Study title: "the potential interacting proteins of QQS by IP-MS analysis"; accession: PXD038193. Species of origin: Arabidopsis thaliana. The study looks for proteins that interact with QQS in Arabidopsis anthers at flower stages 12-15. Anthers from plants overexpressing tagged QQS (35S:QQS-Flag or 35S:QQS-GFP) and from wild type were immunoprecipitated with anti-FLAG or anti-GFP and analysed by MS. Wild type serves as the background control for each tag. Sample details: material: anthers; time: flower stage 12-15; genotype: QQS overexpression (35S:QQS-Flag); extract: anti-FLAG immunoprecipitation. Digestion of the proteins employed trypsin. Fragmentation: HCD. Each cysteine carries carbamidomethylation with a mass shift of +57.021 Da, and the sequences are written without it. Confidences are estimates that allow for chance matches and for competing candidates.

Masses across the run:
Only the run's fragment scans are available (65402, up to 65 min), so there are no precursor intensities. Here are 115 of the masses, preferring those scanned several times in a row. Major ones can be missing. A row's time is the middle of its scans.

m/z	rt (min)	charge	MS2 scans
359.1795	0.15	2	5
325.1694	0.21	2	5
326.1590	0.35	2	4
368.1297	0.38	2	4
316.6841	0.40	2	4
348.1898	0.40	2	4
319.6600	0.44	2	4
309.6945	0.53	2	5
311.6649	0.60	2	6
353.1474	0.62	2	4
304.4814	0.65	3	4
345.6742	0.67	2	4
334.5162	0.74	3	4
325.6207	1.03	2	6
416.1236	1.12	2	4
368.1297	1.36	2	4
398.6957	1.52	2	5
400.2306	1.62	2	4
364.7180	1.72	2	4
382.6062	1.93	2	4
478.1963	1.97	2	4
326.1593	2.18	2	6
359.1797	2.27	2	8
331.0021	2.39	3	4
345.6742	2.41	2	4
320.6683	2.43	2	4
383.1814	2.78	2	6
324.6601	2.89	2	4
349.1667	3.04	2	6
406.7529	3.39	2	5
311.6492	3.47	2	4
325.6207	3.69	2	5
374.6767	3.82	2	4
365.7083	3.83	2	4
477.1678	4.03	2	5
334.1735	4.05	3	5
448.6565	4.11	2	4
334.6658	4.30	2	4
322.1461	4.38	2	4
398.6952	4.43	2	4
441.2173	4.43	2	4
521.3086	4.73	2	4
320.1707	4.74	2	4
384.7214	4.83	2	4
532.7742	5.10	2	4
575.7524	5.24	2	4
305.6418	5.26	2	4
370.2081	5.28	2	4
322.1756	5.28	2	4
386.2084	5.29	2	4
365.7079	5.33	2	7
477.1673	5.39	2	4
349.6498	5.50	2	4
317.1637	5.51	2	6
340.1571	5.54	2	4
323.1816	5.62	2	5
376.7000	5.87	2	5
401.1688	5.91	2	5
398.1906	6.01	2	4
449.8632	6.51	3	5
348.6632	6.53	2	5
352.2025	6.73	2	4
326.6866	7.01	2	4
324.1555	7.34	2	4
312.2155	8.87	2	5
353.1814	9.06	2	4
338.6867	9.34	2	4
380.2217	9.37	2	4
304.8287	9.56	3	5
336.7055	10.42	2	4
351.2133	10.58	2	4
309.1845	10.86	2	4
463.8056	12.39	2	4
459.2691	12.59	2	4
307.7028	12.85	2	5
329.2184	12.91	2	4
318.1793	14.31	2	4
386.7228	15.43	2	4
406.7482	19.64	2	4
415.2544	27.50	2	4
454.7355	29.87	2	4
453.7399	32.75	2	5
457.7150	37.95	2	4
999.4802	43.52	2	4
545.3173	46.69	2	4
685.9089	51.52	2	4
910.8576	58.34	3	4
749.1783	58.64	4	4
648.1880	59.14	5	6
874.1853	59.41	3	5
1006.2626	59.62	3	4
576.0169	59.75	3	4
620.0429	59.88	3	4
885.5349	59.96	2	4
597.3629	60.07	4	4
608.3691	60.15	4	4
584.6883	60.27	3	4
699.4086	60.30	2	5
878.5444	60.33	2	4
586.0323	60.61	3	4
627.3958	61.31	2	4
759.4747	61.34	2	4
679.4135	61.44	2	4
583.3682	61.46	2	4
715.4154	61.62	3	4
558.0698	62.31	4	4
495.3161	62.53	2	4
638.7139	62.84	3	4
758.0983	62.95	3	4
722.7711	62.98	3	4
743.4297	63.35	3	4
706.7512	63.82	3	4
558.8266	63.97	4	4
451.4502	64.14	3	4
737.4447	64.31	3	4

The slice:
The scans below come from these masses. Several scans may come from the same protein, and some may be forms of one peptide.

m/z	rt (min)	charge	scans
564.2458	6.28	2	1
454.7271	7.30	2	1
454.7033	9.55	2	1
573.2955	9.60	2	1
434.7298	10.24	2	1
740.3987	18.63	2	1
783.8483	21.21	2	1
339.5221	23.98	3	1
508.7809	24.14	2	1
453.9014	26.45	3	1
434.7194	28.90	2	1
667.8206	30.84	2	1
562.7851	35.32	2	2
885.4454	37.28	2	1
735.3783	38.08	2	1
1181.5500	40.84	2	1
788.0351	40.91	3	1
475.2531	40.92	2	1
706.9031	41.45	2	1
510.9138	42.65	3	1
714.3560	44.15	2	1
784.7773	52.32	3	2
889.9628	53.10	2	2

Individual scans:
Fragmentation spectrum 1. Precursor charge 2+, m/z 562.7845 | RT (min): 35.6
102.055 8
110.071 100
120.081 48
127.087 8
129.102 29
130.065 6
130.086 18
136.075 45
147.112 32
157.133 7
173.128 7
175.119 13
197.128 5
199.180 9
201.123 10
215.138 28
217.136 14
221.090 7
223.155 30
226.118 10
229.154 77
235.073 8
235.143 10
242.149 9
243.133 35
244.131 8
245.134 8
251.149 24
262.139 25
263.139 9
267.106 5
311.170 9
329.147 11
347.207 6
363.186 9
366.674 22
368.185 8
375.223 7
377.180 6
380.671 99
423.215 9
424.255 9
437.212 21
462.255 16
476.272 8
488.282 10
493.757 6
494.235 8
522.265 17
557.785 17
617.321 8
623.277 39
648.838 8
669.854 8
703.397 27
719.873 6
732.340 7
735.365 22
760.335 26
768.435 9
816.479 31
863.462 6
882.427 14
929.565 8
Interpreted peaks: 147.112 y1 +K; 735.365 y6; 368.185 y6 2+; 882.427 y7 +F; 243.133 b2 +IE; 129.102 y1-H2O; 130.086 y1-NH3; 215.138 a2; 102.055 immonium E; 120.081 immonium F
Interpretation: IEFPQSFEK
Reliability: 0.90
Apparently also in the isolation window: HINEEHILGAISIDK, charge 3, m/z 563.64; its peaks: 251.149 b2; 262.139 y2; 375.223 y3; 462.255 y4; 494.235 b4; 623.277 b5; 703.397 y7; 760.335 b6; 816.479 y8; 929.565 y9

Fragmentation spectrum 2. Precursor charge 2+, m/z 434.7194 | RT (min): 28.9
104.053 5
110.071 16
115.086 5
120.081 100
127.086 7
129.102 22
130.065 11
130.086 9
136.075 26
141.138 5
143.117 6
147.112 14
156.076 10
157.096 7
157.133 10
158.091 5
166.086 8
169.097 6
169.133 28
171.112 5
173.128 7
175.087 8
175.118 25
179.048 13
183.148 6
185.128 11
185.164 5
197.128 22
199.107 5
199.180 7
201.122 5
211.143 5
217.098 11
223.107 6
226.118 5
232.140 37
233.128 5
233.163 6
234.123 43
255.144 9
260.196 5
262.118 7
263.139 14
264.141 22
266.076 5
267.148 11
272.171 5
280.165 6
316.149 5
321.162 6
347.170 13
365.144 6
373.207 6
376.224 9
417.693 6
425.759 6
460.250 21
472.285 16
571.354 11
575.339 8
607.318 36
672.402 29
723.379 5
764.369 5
Interpreted peaks: 175.118 y1 +R; 232.140 y2 +G; 347.170 y3 +D; 460.250 y4 +I; 607.318 y5 +F; 262.118 b2 +NF; 158.091 y1-NH3; 234.123 a2; 120.081 immonium F
Interpretation: NFFIDGR
Reliability: 0.99

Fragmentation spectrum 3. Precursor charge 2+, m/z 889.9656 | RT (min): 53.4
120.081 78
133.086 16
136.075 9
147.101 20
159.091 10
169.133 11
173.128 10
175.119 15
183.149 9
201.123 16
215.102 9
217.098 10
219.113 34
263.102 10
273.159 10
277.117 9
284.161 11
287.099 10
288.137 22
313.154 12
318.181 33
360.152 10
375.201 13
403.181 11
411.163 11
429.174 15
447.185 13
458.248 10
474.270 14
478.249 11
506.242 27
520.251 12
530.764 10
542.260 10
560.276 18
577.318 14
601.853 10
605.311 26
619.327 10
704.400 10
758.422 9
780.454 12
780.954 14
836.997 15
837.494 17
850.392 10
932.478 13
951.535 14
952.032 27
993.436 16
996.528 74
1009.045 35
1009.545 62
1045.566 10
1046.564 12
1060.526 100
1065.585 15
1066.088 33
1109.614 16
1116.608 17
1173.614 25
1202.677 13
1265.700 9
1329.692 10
Interpreted peaks: 175.119 y1 +R; 520.251 y4 +PM(+15.99)T; 850.392 y7 +GCL; 1060.526 y9 +PL; 530.764 y9 2+; 1173.614 y10 +I; 1329.692 y12 +GV; 219.113 b2 +FA; 318.181 b3 +V; 506.242 b5 +MG; 605.311 b6 +V; 996.528 y9-CH4SO; 1109.614 y10-CH4SO; 1265.700 y12-CH4SO; 478.249 a5; 577.318 a6; 288.137 int(VMG); 120.081 immonium F
Interpretation: FAVMGVIPLGCLPM(+15.99)TR picked at isotope +1
Reliability: 0.98

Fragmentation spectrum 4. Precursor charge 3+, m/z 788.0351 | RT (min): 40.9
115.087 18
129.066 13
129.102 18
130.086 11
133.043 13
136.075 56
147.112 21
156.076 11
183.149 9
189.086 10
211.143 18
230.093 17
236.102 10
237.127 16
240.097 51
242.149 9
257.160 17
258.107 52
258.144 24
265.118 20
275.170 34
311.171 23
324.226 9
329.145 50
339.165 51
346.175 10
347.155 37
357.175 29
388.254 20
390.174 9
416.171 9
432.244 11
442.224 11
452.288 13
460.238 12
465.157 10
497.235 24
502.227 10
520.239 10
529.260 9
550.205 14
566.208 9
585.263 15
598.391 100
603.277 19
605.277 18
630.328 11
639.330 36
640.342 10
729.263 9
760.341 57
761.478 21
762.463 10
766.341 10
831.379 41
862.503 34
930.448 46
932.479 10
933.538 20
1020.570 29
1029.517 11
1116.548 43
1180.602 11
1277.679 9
Interpreted peaks: 147.112 y1 +K; 275.170 y2 +Q; 388.254 y3 +I; 598.391 y5 +PL; 862.503 y7 +TY; 933.538 y8 +A; 1020.570 y9 +S; 1180.602 y10 +C; 639.330 y11 2+ +P; 258.107 b2 +EQ; 357.175 b3 +V; 520.239 b4 +Y; 129.102 y1-H2O; 130.086 y1-NH3; 257.160 y2-H2O; 258.144 y2-NH3; 630.328 y11-H2O 2+; 240.097 b2-H2O; 339.165 b3-H2O; 502.227 b4-H2O; 603.277 b5-H2O; 766.341 b6-H2O; 183.149 int(PL-CO); 211.143 int(PL); 242.149 int(IQ); 265.118 int(YT); 324.226 int(PLI); 452.288 int(PLIQ); 465.157 int(YADD); 133.043 immonium C(cam); 136.075 immonium Y
Interpretation: EQVYTYADDPCSATYPLIQK
Reliability: 0.99

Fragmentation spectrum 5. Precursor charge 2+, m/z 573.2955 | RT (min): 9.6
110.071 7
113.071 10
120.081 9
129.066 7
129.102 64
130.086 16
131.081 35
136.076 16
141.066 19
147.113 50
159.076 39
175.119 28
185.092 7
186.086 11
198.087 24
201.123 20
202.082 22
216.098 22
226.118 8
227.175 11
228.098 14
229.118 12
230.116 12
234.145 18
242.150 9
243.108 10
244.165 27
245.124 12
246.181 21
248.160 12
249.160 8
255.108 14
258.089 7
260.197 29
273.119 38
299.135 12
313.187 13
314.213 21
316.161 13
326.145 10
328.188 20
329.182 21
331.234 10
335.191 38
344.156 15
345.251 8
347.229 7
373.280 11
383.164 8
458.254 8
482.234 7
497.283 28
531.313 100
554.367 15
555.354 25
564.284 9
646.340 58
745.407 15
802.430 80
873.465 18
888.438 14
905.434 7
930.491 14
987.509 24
Interpreted peaks: 147.113 y1 +K; 234.145 y2 +S; 335.191 y3 +T; 531.313 y5 +PV; 646.340 y6 +D; 745.407 y7 +V; 802.430 y8 +G; 873.465 y9 +A; 930.491 y10 +G; 987.509 y11 +G; 159.076 b2 +AS; 216.098 b3 +G; 273.119 b4 +G; 344.156 b5 +A; 129.102 y1-H2O; 130.086 y1-NH3; 141.066 b2-H2O; 198.087 b3-H2O; 255.108 b4-H2O; 326.145 b5-H2O; 383.164 b6-H2O; 482.234 b7-H2O; 131.081 a2; 245.124 a4; 316.161 a5; 564.284 precursor-H2O 2+; 129.066 int(GA); 186.086 int(GGA); 201.123 int(VT); 202.082 int(SGG); 243.108 int(GGAG)
Interpretation: ASGGAGVDPVTSK
Reliability: 0.99

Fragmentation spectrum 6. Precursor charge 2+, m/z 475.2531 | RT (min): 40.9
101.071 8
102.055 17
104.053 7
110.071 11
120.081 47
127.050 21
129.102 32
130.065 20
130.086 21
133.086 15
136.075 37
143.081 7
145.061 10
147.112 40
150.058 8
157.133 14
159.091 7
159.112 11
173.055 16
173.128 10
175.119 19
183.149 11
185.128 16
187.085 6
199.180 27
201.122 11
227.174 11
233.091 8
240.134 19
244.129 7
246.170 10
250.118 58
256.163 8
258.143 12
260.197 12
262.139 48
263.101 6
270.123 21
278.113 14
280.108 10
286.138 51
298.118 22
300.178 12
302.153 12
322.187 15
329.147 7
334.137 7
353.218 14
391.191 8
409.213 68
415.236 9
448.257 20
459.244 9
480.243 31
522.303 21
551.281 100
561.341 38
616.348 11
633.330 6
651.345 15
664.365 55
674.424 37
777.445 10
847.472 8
Interpreted peaks: 147.112 y1 +K; 262.139 y2 +D; 480.243 y4 +AF; 551.281 y5 +A; 664.365 y6 +L; 777.445 y7 +L; 173.055 b2 +GD; 286.138 b3 +L; 129.102 y1-H2O; 130.086 y1-NH3; 244.129 y2-H2O; 145.061 a2; 258.143 a3; 143.081 int(AA); 157.133 int(LA-CO); 185.128 int(LA); 199.180 int(LL-CO); 227.174 int(LL); 256.163 int(LAA); 263.101 int(FD); 334.137 int(AFD); 120.081 immonium F
Interpretation: GDLLAAFDK
Reliability: 0.99

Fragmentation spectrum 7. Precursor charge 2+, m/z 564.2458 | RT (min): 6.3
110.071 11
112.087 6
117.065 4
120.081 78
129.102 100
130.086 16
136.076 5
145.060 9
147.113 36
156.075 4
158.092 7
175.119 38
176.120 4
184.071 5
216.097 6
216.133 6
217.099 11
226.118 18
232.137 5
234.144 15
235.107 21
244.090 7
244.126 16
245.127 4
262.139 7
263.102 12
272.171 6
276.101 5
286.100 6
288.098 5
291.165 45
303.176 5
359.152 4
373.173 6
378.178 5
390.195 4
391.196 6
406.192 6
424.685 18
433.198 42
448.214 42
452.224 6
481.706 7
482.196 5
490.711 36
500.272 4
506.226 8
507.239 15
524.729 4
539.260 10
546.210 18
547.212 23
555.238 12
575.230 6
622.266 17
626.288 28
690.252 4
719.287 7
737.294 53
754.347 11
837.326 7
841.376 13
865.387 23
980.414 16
Interpreted peaks: 147.113 y1 +K; 234.144 y2 +S; 291.165 y3 +G; 406.192 y4 +D; 507.239 y5 +T; 622.266 y6 +D; 737.294 y7 +D; 865.387 y8 +K; 433.198 y8 2+; 980.414 y9 +D; 490.711 y9 2+; 263.102 b2 +FD; 391.196 b3 +K; 506.226 b4 +D; 837.326 b7 +DTD; 129.102 y1-H2O; 130.086 y1-NH3; 216.133 y2-H2O; 719.287 y7-H2O; 424.685 y8-NH3 2+; 481.706 y9-H2O 2+; 235.107 a2; 555.238 precursor-H2O 2+; 117.065 int(GS-CO); 145.060 int(GS); 244.126 int(DK); 120.081 immonium F
Interpretation: FDKDDTDGSK
Reliability: 0.99

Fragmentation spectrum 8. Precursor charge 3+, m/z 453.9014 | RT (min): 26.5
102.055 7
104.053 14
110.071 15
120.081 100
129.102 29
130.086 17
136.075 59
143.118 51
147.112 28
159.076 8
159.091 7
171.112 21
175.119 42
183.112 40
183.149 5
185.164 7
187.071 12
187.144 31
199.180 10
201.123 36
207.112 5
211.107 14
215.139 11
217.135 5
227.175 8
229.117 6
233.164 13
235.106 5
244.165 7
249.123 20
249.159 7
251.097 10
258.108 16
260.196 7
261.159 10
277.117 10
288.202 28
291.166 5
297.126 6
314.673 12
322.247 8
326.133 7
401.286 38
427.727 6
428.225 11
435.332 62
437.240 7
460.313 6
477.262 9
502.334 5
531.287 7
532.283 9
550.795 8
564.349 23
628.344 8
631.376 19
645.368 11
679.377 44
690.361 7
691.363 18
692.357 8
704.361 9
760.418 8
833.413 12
Interpreted peaks: 147.112 y1 +K; 291.166 y3 +SG; 428.225 y4 +H; 833.413 y7 +EYL; 171.112 b2 +AV; 129.102 y1-H2O; 130.086 y1-NH3; 143.118 a2; 258.108 int(ADA); 102.055 immonium E; 110.071 immonium H; 136.075 immonium Y
Interpretation: AVADAVEYLHSGK
Reliability: 0.90

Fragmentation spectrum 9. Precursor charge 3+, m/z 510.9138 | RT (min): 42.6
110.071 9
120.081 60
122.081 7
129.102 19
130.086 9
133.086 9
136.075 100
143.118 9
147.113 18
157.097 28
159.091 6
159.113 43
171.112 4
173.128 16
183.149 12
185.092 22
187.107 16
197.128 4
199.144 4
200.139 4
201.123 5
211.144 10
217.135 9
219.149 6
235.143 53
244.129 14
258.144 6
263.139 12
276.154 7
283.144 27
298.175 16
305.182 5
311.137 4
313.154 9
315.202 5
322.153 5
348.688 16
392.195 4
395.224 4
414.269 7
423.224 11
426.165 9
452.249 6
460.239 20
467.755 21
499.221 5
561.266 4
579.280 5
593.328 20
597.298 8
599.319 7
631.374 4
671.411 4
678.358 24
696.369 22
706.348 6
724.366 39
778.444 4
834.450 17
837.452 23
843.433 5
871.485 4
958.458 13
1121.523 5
Interpreted peaks: 147.113 y1 +K; 276.154 y2 +E; 460.239 y4 +PS; 597.298 y5 +H; 696.369 y6 +V; 348.688 y6 2+; 843.433 y7 +F; 958.458 y8 +D; 1121.523 y9 +Y; 561.266 y9 2+; 263.139 b2 +YV; 129.102 y1-H2O; 130.086 y1-NH3; 258.144 y2-H2O; 579.280 y5-H2O; 678.358 y6-H2O; 392.195 b3-H2O; 235.143 a2; 157.097 int(PS-CO); 185.092 int(PS); 283.144 int(FY-CO); 311.137 int(FY); 322.153 int(HPS); 426.165 int(FYD); 110.071 immonium H; 120.081 immonium F; 136.075 immonium Y
Interpretation: YVFYDFVHPSEK
Reliability: 0.99

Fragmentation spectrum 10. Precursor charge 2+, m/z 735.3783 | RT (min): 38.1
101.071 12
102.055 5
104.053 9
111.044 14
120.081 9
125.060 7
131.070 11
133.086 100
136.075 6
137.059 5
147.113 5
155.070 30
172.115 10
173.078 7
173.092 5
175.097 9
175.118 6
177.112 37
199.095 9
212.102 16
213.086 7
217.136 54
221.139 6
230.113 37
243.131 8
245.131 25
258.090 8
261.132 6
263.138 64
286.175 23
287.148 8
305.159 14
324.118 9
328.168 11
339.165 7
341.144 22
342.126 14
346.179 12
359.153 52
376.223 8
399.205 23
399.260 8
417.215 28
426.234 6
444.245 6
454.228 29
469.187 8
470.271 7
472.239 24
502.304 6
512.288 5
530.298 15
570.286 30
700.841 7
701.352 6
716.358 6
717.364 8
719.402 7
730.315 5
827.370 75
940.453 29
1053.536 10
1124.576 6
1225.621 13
Interpreted peaks: 147.113 y1 +K; 570.286 y5; 730.315 y6 +C; 827.370 y7 +P; 940.453 y8 +I; 1053.536 y9 +I; 1124.576 y10 +A; 1225.621 y11 +T; 245.131 b2 +MI; 346.179 b3 +T; 417.215 b4 +A; 530.298 b5 +I; 328.168 b3-H2O; 399.205 b4-H2O; 512.288 b5-H2O; 217.136 a2; 502.304 a5; 286.175 int(ITA); 399.260 int(ITAI); 469.187 int(PCPN); 104.053 immonium M
Interpretation: MITAIIPCPNPDK
Reliability: 0.99

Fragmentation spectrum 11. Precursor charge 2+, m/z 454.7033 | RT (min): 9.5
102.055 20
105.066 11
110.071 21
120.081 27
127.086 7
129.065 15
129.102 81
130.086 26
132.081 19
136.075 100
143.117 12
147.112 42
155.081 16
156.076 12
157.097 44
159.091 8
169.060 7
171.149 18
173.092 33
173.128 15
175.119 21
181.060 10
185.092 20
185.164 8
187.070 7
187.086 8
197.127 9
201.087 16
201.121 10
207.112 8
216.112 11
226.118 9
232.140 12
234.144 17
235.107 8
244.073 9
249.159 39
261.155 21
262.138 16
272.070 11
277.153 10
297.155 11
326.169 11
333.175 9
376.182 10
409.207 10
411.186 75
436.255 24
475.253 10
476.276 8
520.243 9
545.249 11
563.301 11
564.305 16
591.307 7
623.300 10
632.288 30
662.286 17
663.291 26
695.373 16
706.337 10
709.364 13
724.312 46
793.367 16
Interpreted peaks: 147.112 y1 +K; 262.138 y2 +D; 409.207 y3 +F; 724.312 y6 +GEE; 411.186 y7 2+ +P; 185.092 b2 +SP; 129.102 y1-H2O; 130.086 y1-NH3; 520.243 y4-H2O; 157.097 a2; 102.055 immonium E; 120.081 immonium F
Interpretation: SPGEEFDK
Reliability: 0.99

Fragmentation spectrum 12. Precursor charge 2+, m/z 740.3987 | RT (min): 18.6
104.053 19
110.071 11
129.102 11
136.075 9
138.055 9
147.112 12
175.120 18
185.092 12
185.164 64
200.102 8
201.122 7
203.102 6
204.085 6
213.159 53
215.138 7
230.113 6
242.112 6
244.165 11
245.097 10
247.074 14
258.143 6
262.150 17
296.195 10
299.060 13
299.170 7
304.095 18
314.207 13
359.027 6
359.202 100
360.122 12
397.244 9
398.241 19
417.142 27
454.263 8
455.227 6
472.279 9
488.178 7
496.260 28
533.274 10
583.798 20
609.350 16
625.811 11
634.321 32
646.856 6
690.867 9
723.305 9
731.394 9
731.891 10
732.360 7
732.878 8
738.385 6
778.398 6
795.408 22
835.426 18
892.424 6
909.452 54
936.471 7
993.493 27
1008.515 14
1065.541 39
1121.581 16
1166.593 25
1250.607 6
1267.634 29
Interpreted peaks: 175.120 y1 +R; 262.150 y2 +S; 359.202 y3 +P; 496.260 y4 +H; 609.350 y5 +L; 738.385 y6 +E; 795.408 y7 +G; 909.452 y8 +N; 455.227 y8 2+; 1008.515 y9 +V; 1065.541 y10 +G; 533.274 y10 2+; 1166.593 y11 +T; 583.798 y11 2+; 1267.634 y12 +T; 634.321 y12 2+; 690.867 y13 2+ +L; 213.159 b2 +VL; 314.207 b3 +T; 472.279 b5 +TG; 1121.581 b11; 892.424 y8-NH3; 1250.607 y12-NH3; 625.811 y12-NH3 2+; 296.195 b3-H2O; 397.244 b4-H2O; 454.263 b5-H2O; 185.164 a2; 731.394 precursor-H2O 2+; 731.891 precursor-NH3 2+; 185.092 int(PS); 203.102 int(TT); 215.138 int(LT); 258.143 int(TGV); 110.071 immonium H
Interpretation: VLTTGVNGELHPSR
Reliability: 0.99

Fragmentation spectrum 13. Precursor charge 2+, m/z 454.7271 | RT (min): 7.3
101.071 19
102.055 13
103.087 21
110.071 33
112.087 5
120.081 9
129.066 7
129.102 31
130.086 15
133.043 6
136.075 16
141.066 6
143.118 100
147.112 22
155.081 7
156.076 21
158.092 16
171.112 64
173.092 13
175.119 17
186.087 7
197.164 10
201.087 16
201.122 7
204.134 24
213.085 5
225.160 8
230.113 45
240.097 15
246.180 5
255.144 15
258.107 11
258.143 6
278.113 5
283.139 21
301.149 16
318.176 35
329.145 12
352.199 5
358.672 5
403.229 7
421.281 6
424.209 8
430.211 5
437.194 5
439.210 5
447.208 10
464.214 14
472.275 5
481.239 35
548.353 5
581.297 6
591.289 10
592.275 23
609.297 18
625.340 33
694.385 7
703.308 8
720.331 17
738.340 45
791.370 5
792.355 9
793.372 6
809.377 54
Interpreted peaks: 147.112 y1 +K; 204.134 y2 +G; 318.176 y3 +N; 481.239 y4 +Y; 609.297 y5 +Q; 738.340 y6 +E; 809.377 y7 +A; 171.112 b2 +VA; 129.102 y1-H2O; 130.086 y1-NH3; 301.149 y3-NH3; 464.214 y4-NH3; 592.275 y5-NH3; 720.331 y6-H2O; 791.370 y7-H2O; 792.355 y7-NH3; 143.118 a2; 173.092 int(AE-CO); 201.087 int(AE); 230.113 int(EQ-CO); 240.097 int(EQ-H2O); 258.107 int(EQ); 278.113 int(YN); 329.145 int(AEQ); 101.071 immonium Q; 102.055 immonium E; 136.075 immonium Y
Interpretation: VAEQYNGK
Reliability: 0.99

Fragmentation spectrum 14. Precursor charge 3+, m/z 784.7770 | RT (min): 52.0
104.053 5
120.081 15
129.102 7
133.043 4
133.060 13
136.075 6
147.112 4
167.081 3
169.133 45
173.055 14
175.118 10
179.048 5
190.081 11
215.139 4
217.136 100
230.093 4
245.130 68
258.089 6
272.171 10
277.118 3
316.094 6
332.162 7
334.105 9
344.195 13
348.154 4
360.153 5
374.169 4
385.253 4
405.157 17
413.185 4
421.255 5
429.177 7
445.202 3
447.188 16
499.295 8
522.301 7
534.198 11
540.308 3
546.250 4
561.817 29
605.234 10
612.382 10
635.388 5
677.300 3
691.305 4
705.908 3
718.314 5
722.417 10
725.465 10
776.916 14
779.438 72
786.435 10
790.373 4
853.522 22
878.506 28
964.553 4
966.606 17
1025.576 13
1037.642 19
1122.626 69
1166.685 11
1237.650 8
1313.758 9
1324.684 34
Interpreted peaks: 133.060 y1 +N; 190.081 y2 +G; 1025.576 b21 2+; 173.055 y2-NH3
Interpretation: KPVVNLGGETLTIGQVAAISTIGN
Reliability: 0.35

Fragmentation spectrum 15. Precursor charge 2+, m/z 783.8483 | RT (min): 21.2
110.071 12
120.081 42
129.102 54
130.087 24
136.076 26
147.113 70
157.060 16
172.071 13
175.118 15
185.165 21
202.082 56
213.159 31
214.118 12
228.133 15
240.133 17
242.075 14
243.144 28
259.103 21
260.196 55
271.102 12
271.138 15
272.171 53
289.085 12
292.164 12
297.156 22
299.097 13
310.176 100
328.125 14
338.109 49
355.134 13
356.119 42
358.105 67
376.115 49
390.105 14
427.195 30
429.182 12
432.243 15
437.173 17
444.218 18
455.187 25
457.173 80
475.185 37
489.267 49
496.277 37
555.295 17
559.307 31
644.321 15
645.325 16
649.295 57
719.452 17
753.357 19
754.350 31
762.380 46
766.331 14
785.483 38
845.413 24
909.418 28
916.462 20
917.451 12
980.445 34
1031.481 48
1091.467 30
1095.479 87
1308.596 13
Interpreted peaks: 147.113 y1 +K; 260.196 y2 +I; 432.243 y4 +GD; 489.267 y5 +G; 649.295 y6 +C; 762.380 y7 +L; 909.418 y8 +M(+15.99); 980.445 y9 +A; 1095.479 y10 +D; 1308.596 y13 +GGV; 202.082 b2 +SN; 259.103 b3 +G; 129.102 y1-H2O; 130.087 y1-NH3; 845.413 y8-CH4SO; 1031.481 y10-CH4SO; 242.075 b3-NH3; 299.097 b4-NH3; 355.134 b5-H2O; 356.119 b5-NH3; 455.187 b6-NH3; 172.071 int(GGG); 214.118 int(GGV); 271.138 int(GGGV); 390.105 int(CGGD)
Interpretation: SNGGGVDAM(+15.99)LCGGDIK
Reliability: 0.99

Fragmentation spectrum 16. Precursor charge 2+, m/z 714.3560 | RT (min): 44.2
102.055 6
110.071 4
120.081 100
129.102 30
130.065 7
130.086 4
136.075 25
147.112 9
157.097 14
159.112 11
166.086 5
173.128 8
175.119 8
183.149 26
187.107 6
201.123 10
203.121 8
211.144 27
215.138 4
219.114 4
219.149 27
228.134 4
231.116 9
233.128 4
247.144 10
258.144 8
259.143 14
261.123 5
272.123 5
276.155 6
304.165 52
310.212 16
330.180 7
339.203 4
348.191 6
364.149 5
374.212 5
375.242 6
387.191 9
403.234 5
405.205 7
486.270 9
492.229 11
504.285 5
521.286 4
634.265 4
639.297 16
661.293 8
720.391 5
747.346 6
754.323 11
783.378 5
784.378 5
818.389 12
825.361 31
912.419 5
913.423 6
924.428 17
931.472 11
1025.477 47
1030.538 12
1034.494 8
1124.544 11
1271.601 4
Interpreted peaks: 147.112 y1 +K; 276.155 y2 +E; 492.229 y4 +SE; 639.297 y5 +F; 754.323 y6 +D; 825.361 y7 +A; 924.428 y8 +V; 1025.477 y9 +T; 1124.544 y10 +V; 1271.601 y11 +F; 157.097 b2 +GV; 304.165 b3 +F; 403.234 b4 +V; 504.285 b5 +T; 130.086 y1-NH3; 258.144 y2-H2O; 387.191 y3-H2O; 486.270 b5-H2O; 129.102 a2; 173.128 int(VT-CO); 201.123 int(VT); 219.149 int(VF-CO); 247.144 int(VF); 330.180 int(FVT-H2O); 348.191 int(FVT); 364.149 int(FSE); 102.055 immonium E; 120.081 immonium F
Interpretation: GVFVTVADFSEEK
Reliability: 0.99

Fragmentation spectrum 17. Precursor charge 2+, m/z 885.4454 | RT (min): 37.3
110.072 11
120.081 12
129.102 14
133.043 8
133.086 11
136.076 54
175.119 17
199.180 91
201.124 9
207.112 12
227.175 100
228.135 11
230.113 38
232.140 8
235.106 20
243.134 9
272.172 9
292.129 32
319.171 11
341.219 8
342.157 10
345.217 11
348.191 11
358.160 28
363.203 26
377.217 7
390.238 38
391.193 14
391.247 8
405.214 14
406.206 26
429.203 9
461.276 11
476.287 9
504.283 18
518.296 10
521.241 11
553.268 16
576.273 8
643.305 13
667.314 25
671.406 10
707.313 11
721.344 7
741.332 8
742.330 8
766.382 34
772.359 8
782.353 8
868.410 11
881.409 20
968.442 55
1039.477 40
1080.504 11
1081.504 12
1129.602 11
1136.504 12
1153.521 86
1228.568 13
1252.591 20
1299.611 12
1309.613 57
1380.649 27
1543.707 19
Interpreted peaks: 175.119 y1 +R; 232.140 y2 +G; 319.171 y3 +S; 406.206 y4 +S; 553.268 y5 +F; 667.314 y6 +N; 766.382 y7 +V; 881.409 y8 +D; 968.442 y9 +S; 1039.477 y10 +A; 1153.521 y11 +N; 1252.591 y12 +V; 1309.613 y13 +G; 1380.649 y14 +A; 1543.707 y15 +Y; 772.359 y15 2+; 227.175 b2 +II; 390.238 b3 +Y; 461.276 b4 +A; 518.296 b5 +G; 1136.504 y11-NH3; 199.180 a2; 207.112 int(YA-CO); 228.135 int(AGV); 235.106 int(YA); 292.129 int(YAG); 348.191 int(IYA); 405.214 int(IYAG); 120.081 immonium F; 136.076 immonium Y
Interpretation: IIYAGVNASDVNFSSGR
Reliability: 0.99

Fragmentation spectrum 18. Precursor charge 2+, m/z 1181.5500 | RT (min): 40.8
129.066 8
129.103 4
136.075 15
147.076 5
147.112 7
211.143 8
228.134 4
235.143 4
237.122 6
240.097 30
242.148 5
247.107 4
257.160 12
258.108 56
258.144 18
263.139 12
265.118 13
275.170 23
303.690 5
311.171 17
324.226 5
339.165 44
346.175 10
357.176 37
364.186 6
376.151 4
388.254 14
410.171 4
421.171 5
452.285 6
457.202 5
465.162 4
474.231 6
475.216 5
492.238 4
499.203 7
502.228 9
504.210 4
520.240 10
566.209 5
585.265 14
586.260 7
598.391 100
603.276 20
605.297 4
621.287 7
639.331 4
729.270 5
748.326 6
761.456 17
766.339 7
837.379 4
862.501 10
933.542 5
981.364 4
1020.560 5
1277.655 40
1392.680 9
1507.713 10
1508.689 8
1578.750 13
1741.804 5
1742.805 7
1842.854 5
The same neutral mass as scan 4, in a different charge state and at about the same time. The peaks in common include scan 4's b4, y1, y2, y3, y5, y7, y8 and y11 2+.
Interpreted peaks: 147.112 y1 +K; 275.170 y2 +Q; 388.254 y3 +I; 598.391 y5 +PL; 761.456 y6 +Y; 862.501 y7 +T; 933.542 y8 +A; 1277.655 y11 +PCS; 639.331 y11 2+; 1392.680 y12 +D; 1507.713 y13 +D; 1578.750 y14 +A; 1741.804 y15 +Y; 1842.854 y16 +T; 258.108 b2 +EQ; 357.176 b3 +V; 520.240 b4 +Y; 621.287 b5 +T; 129.103 y1-H2O; 257.160 y2-H2O; 258.144 y2-NH3; 240.097 b2-H2O; 339.165 b3-H2O; 502.228 b4-H2O; 603.276 b5-H2O; 766.339 b6-H2O; 837.379 b7-H2O; 211.143 int(PL); 228.134 int(QV); 235.143 int(VY-CO); 237.122 int(YT-CO); 242.148 int(IQ); 247.107 int(YT-H2O); 263.139 int(VY); 265.118 int(YT); 324.226 int(PLI); 346.175 int(VYT-H2O); 364.186 int(VYT); 452.285 int(PLIQ); 465.162 int(YADD); 136.075 immonium Y; 1742.805 y15 M+1
Interpretation: EQVYTYADDPCSATYPLIQK
Reliability: 0.99

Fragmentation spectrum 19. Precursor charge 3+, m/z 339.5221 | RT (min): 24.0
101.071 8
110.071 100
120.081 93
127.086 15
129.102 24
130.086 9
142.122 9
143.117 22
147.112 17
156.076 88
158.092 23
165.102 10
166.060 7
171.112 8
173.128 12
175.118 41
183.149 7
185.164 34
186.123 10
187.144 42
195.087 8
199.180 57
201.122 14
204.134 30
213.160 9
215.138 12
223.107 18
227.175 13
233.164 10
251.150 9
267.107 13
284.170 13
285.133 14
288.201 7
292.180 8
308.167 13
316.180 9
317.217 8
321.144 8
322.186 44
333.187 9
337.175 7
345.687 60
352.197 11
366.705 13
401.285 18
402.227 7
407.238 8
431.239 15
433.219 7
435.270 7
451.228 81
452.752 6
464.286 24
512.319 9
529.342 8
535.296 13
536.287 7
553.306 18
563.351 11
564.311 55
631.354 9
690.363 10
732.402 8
Interpreted peaks: 147.112 y1 +K; 284.170 y2 +H; 431.239 y3 +F; 631.354 y5 +SI; 316.180 y5 2+; 732.402 y6 +T; 366.705 y6 2+; 129.102 y1-H2O; 130.086 y1-NH3; 407.238 y7-H2O 2+; 158.092 a2; 110.071 immonium H; 120.081 immonium F
Interpretation: NAVTSIFHK
Reliability: 0.99

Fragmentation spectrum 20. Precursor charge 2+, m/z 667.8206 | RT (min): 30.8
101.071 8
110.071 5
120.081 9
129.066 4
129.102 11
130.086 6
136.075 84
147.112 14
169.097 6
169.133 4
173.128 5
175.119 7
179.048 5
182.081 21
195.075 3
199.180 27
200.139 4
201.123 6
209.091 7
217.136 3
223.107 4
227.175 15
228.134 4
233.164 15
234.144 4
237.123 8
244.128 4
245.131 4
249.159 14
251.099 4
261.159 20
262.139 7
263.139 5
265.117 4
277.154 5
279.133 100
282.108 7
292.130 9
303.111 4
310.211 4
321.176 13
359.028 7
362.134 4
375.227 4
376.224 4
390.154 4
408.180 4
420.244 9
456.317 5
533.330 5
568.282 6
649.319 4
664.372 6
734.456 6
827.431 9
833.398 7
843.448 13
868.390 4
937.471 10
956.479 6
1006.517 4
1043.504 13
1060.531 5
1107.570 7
Interpreted peaks: 147.112 y1 +K; 234.144 y2 +S; 321.176 y3 +S; 420.244 y4 +V; 533.330 y5 +I; 664.372 y6 +M; 827.431 y7 +Y; 956.479 y8 +E; 1043.504 y9 +S; 129.066 b2 +GA; 292.130 b3 +Y; 129.102 y1-H2O; 130.086 y1-NH3; 101.071 a2; 136.075 immonium Y
Interpretation: GAYSEYMIVSSK
Reliability: 0.99

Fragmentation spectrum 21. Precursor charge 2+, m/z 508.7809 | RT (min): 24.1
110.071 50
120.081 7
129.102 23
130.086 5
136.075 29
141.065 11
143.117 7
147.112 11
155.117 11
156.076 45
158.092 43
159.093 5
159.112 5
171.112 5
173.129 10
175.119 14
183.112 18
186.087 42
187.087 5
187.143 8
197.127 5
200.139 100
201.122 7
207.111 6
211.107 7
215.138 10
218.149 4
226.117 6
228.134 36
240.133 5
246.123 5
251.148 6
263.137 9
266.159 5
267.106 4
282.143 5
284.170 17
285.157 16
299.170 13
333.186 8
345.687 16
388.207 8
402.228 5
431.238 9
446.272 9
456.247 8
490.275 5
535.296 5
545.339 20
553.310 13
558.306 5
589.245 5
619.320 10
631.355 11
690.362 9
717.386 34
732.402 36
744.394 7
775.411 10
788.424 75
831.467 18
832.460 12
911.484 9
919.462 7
The same neutral mass as scan 19, at another charge and at about the same time. Shared peaks include that scan's y1, y2, y3, y5 and y6.
Interpreted peaks: 147.112 y1 +K; 284.170 y2 +H; 431.238 y3 +F; 631.355 y5 +SI; 732.402 y6 +T; 831.467 y7 +V; 186.087 b2 +NA; 285.157 b3 +V; 129.102 y1-H2O; 130.086 y1-NH3; 266.159 y2-H2O; 158.092 a2; 110.071 immonium H; 120.081 immonium F
Interpretation: NAVTSIFHK
Reliability: 0.99

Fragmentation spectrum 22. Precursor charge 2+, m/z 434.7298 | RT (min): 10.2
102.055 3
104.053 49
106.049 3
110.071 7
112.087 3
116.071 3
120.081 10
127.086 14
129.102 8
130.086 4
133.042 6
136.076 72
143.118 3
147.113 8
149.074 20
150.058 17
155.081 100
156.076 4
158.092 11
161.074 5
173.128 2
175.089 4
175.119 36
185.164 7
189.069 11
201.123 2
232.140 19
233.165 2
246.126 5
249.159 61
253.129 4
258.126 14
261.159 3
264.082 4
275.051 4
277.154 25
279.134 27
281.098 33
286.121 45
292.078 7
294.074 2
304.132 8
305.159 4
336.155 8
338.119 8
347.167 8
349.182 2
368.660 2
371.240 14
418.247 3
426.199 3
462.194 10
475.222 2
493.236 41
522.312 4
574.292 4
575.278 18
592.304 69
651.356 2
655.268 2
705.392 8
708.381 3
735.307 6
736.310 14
Interpreted peaks: 175.119 y1 +R; 349.182 y3 +SS; 493.236 y5 +GS; 592.304 y6 +V; 705.392 y7 +L; 277.154 b2 +YL; 158.092 y1-NH3; 475.222 y5-H2O; 574.292 y6-H2O; 575.278 y6-NH3; 249.159 a2; 112.087 immonium R-NH3; 136.076 immonium Y
Interpretation: YLVGSSSR
Reliability: 0.95

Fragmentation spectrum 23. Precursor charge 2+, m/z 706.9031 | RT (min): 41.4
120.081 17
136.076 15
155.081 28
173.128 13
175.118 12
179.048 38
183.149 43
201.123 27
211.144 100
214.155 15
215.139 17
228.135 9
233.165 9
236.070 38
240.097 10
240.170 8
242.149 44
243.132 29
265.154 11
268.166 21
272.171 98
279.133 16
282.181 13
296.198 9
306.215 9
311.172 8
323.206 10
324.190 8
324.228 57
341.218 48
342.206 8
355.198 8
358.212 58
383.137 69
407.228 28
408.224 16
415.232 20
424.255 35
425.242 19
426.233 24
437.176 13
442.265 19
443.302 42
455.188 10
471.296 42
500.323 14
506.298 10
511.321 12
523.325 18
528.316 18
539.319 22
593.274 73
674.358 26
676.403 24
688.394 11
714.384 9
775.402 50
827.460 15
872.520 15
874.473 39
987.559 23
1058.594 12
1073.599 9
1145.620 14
Interpreted peaks: 175.118 y1 +R; 674.358 y8; 775.402 y9 +T; 874.473 y10 +V; 987.559 y11 +L; 1058.594 y12 +A; 1145.620 y13 +S; 155.081 b2 +PG; 268.166 b3 +L; 355.198 b4 +S; 426.233 b5 +A; 539.319 b6 +L; 408.224 b5-H2O; 240.170 a3; 511.321 a6
Interpretation: PGLSALVTGGASGIGR
Reliability: 0.90

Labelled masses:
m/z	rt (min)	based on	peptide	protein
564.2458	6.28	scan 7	FDKDDTDGSK	NQR
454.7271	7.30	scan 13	VAEQYNGK	EXL4
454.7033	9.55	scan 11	SPGEEFDK	PAL1 (or a close relative)
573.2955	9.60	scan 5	ASGGAGVDPVTSK	EXL4 (or a close relative)
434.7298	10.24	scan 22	YLVGSSSR	NQR
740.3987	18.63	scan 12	VLTTGVNGELHPSR	PAL1
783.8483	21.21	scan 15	SNGGGVDAM(+15.99)LCGGDIK	PAL1
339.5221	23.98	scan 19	NAVTSIFHK	PAL1
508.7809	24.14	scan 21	NAVTSIFHK	PAL1
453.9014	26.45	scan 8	AVADAVEYLHSGK	NQR
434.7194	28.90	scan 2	NFFIDGR	FHY1
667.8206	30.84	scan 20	GAYSEYMIVSSK	NQR
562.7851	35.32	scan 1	IEFPQSFEK	NQR
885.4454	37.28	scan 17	IIYAGVNASDVNFSSGR	NQR
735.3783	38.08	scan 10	MITAIIPCPNPDK	EXL4
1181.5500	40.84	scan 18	EQVYTYADDPCSATYPLIQK	PAL1
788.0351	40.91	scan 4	EQVYTYADDPCSATYPLIQK	PAL1
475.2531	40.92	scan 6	GDLLAAFDK	NQR
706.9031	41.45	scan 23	PGLSALVTGGASGIGR	NQR
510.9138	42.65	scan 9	YVFYDFVHPSEK	EXL4
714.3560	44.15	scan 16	GVFVTVADFSEEK	NQR
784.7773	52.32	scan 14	KPVVNLGGETLTIGQVAAISTIGN (only a guess)	PAL1, if the peptide is right
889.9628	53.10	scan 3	FAVMGVIPLGCLPM(+15.99)TR picked at isotope +1	EXL4

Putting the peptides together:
- Scans 1, 6, 7, 8, 16, 17, 20, 22 and 23: 9 peptides of ARP protein (REF) (NQR, F4I3C3). These scans cover residues 5-20, 30-42, 77-85, 108-117, 263-270, 281-289, 323-339, 382-393 and 620-632 of its 652 residues.
- Scans 3, 5, 9, 10 and 13: 5 peptides of GDSL esterase/lipase EXL4 (EXL4, Q0WUV7). These scans cover residues 109-121, 212-227, 244-251 and 301-325 of its 343 residues. 1 of the peptides could also come from a close relative.
- Scans 4, 11, 12, 15, 18, 19 and 21: 5 peptides of Phenylalanine ammonia-lyase 1 (PAL1, P35510). These scans cover residues 9-24, 556-569, 582-601, 619-627 and 689-696 of its 725 residues. 1 of the peptides could also come from a close relative. Scan 14 may belong here too.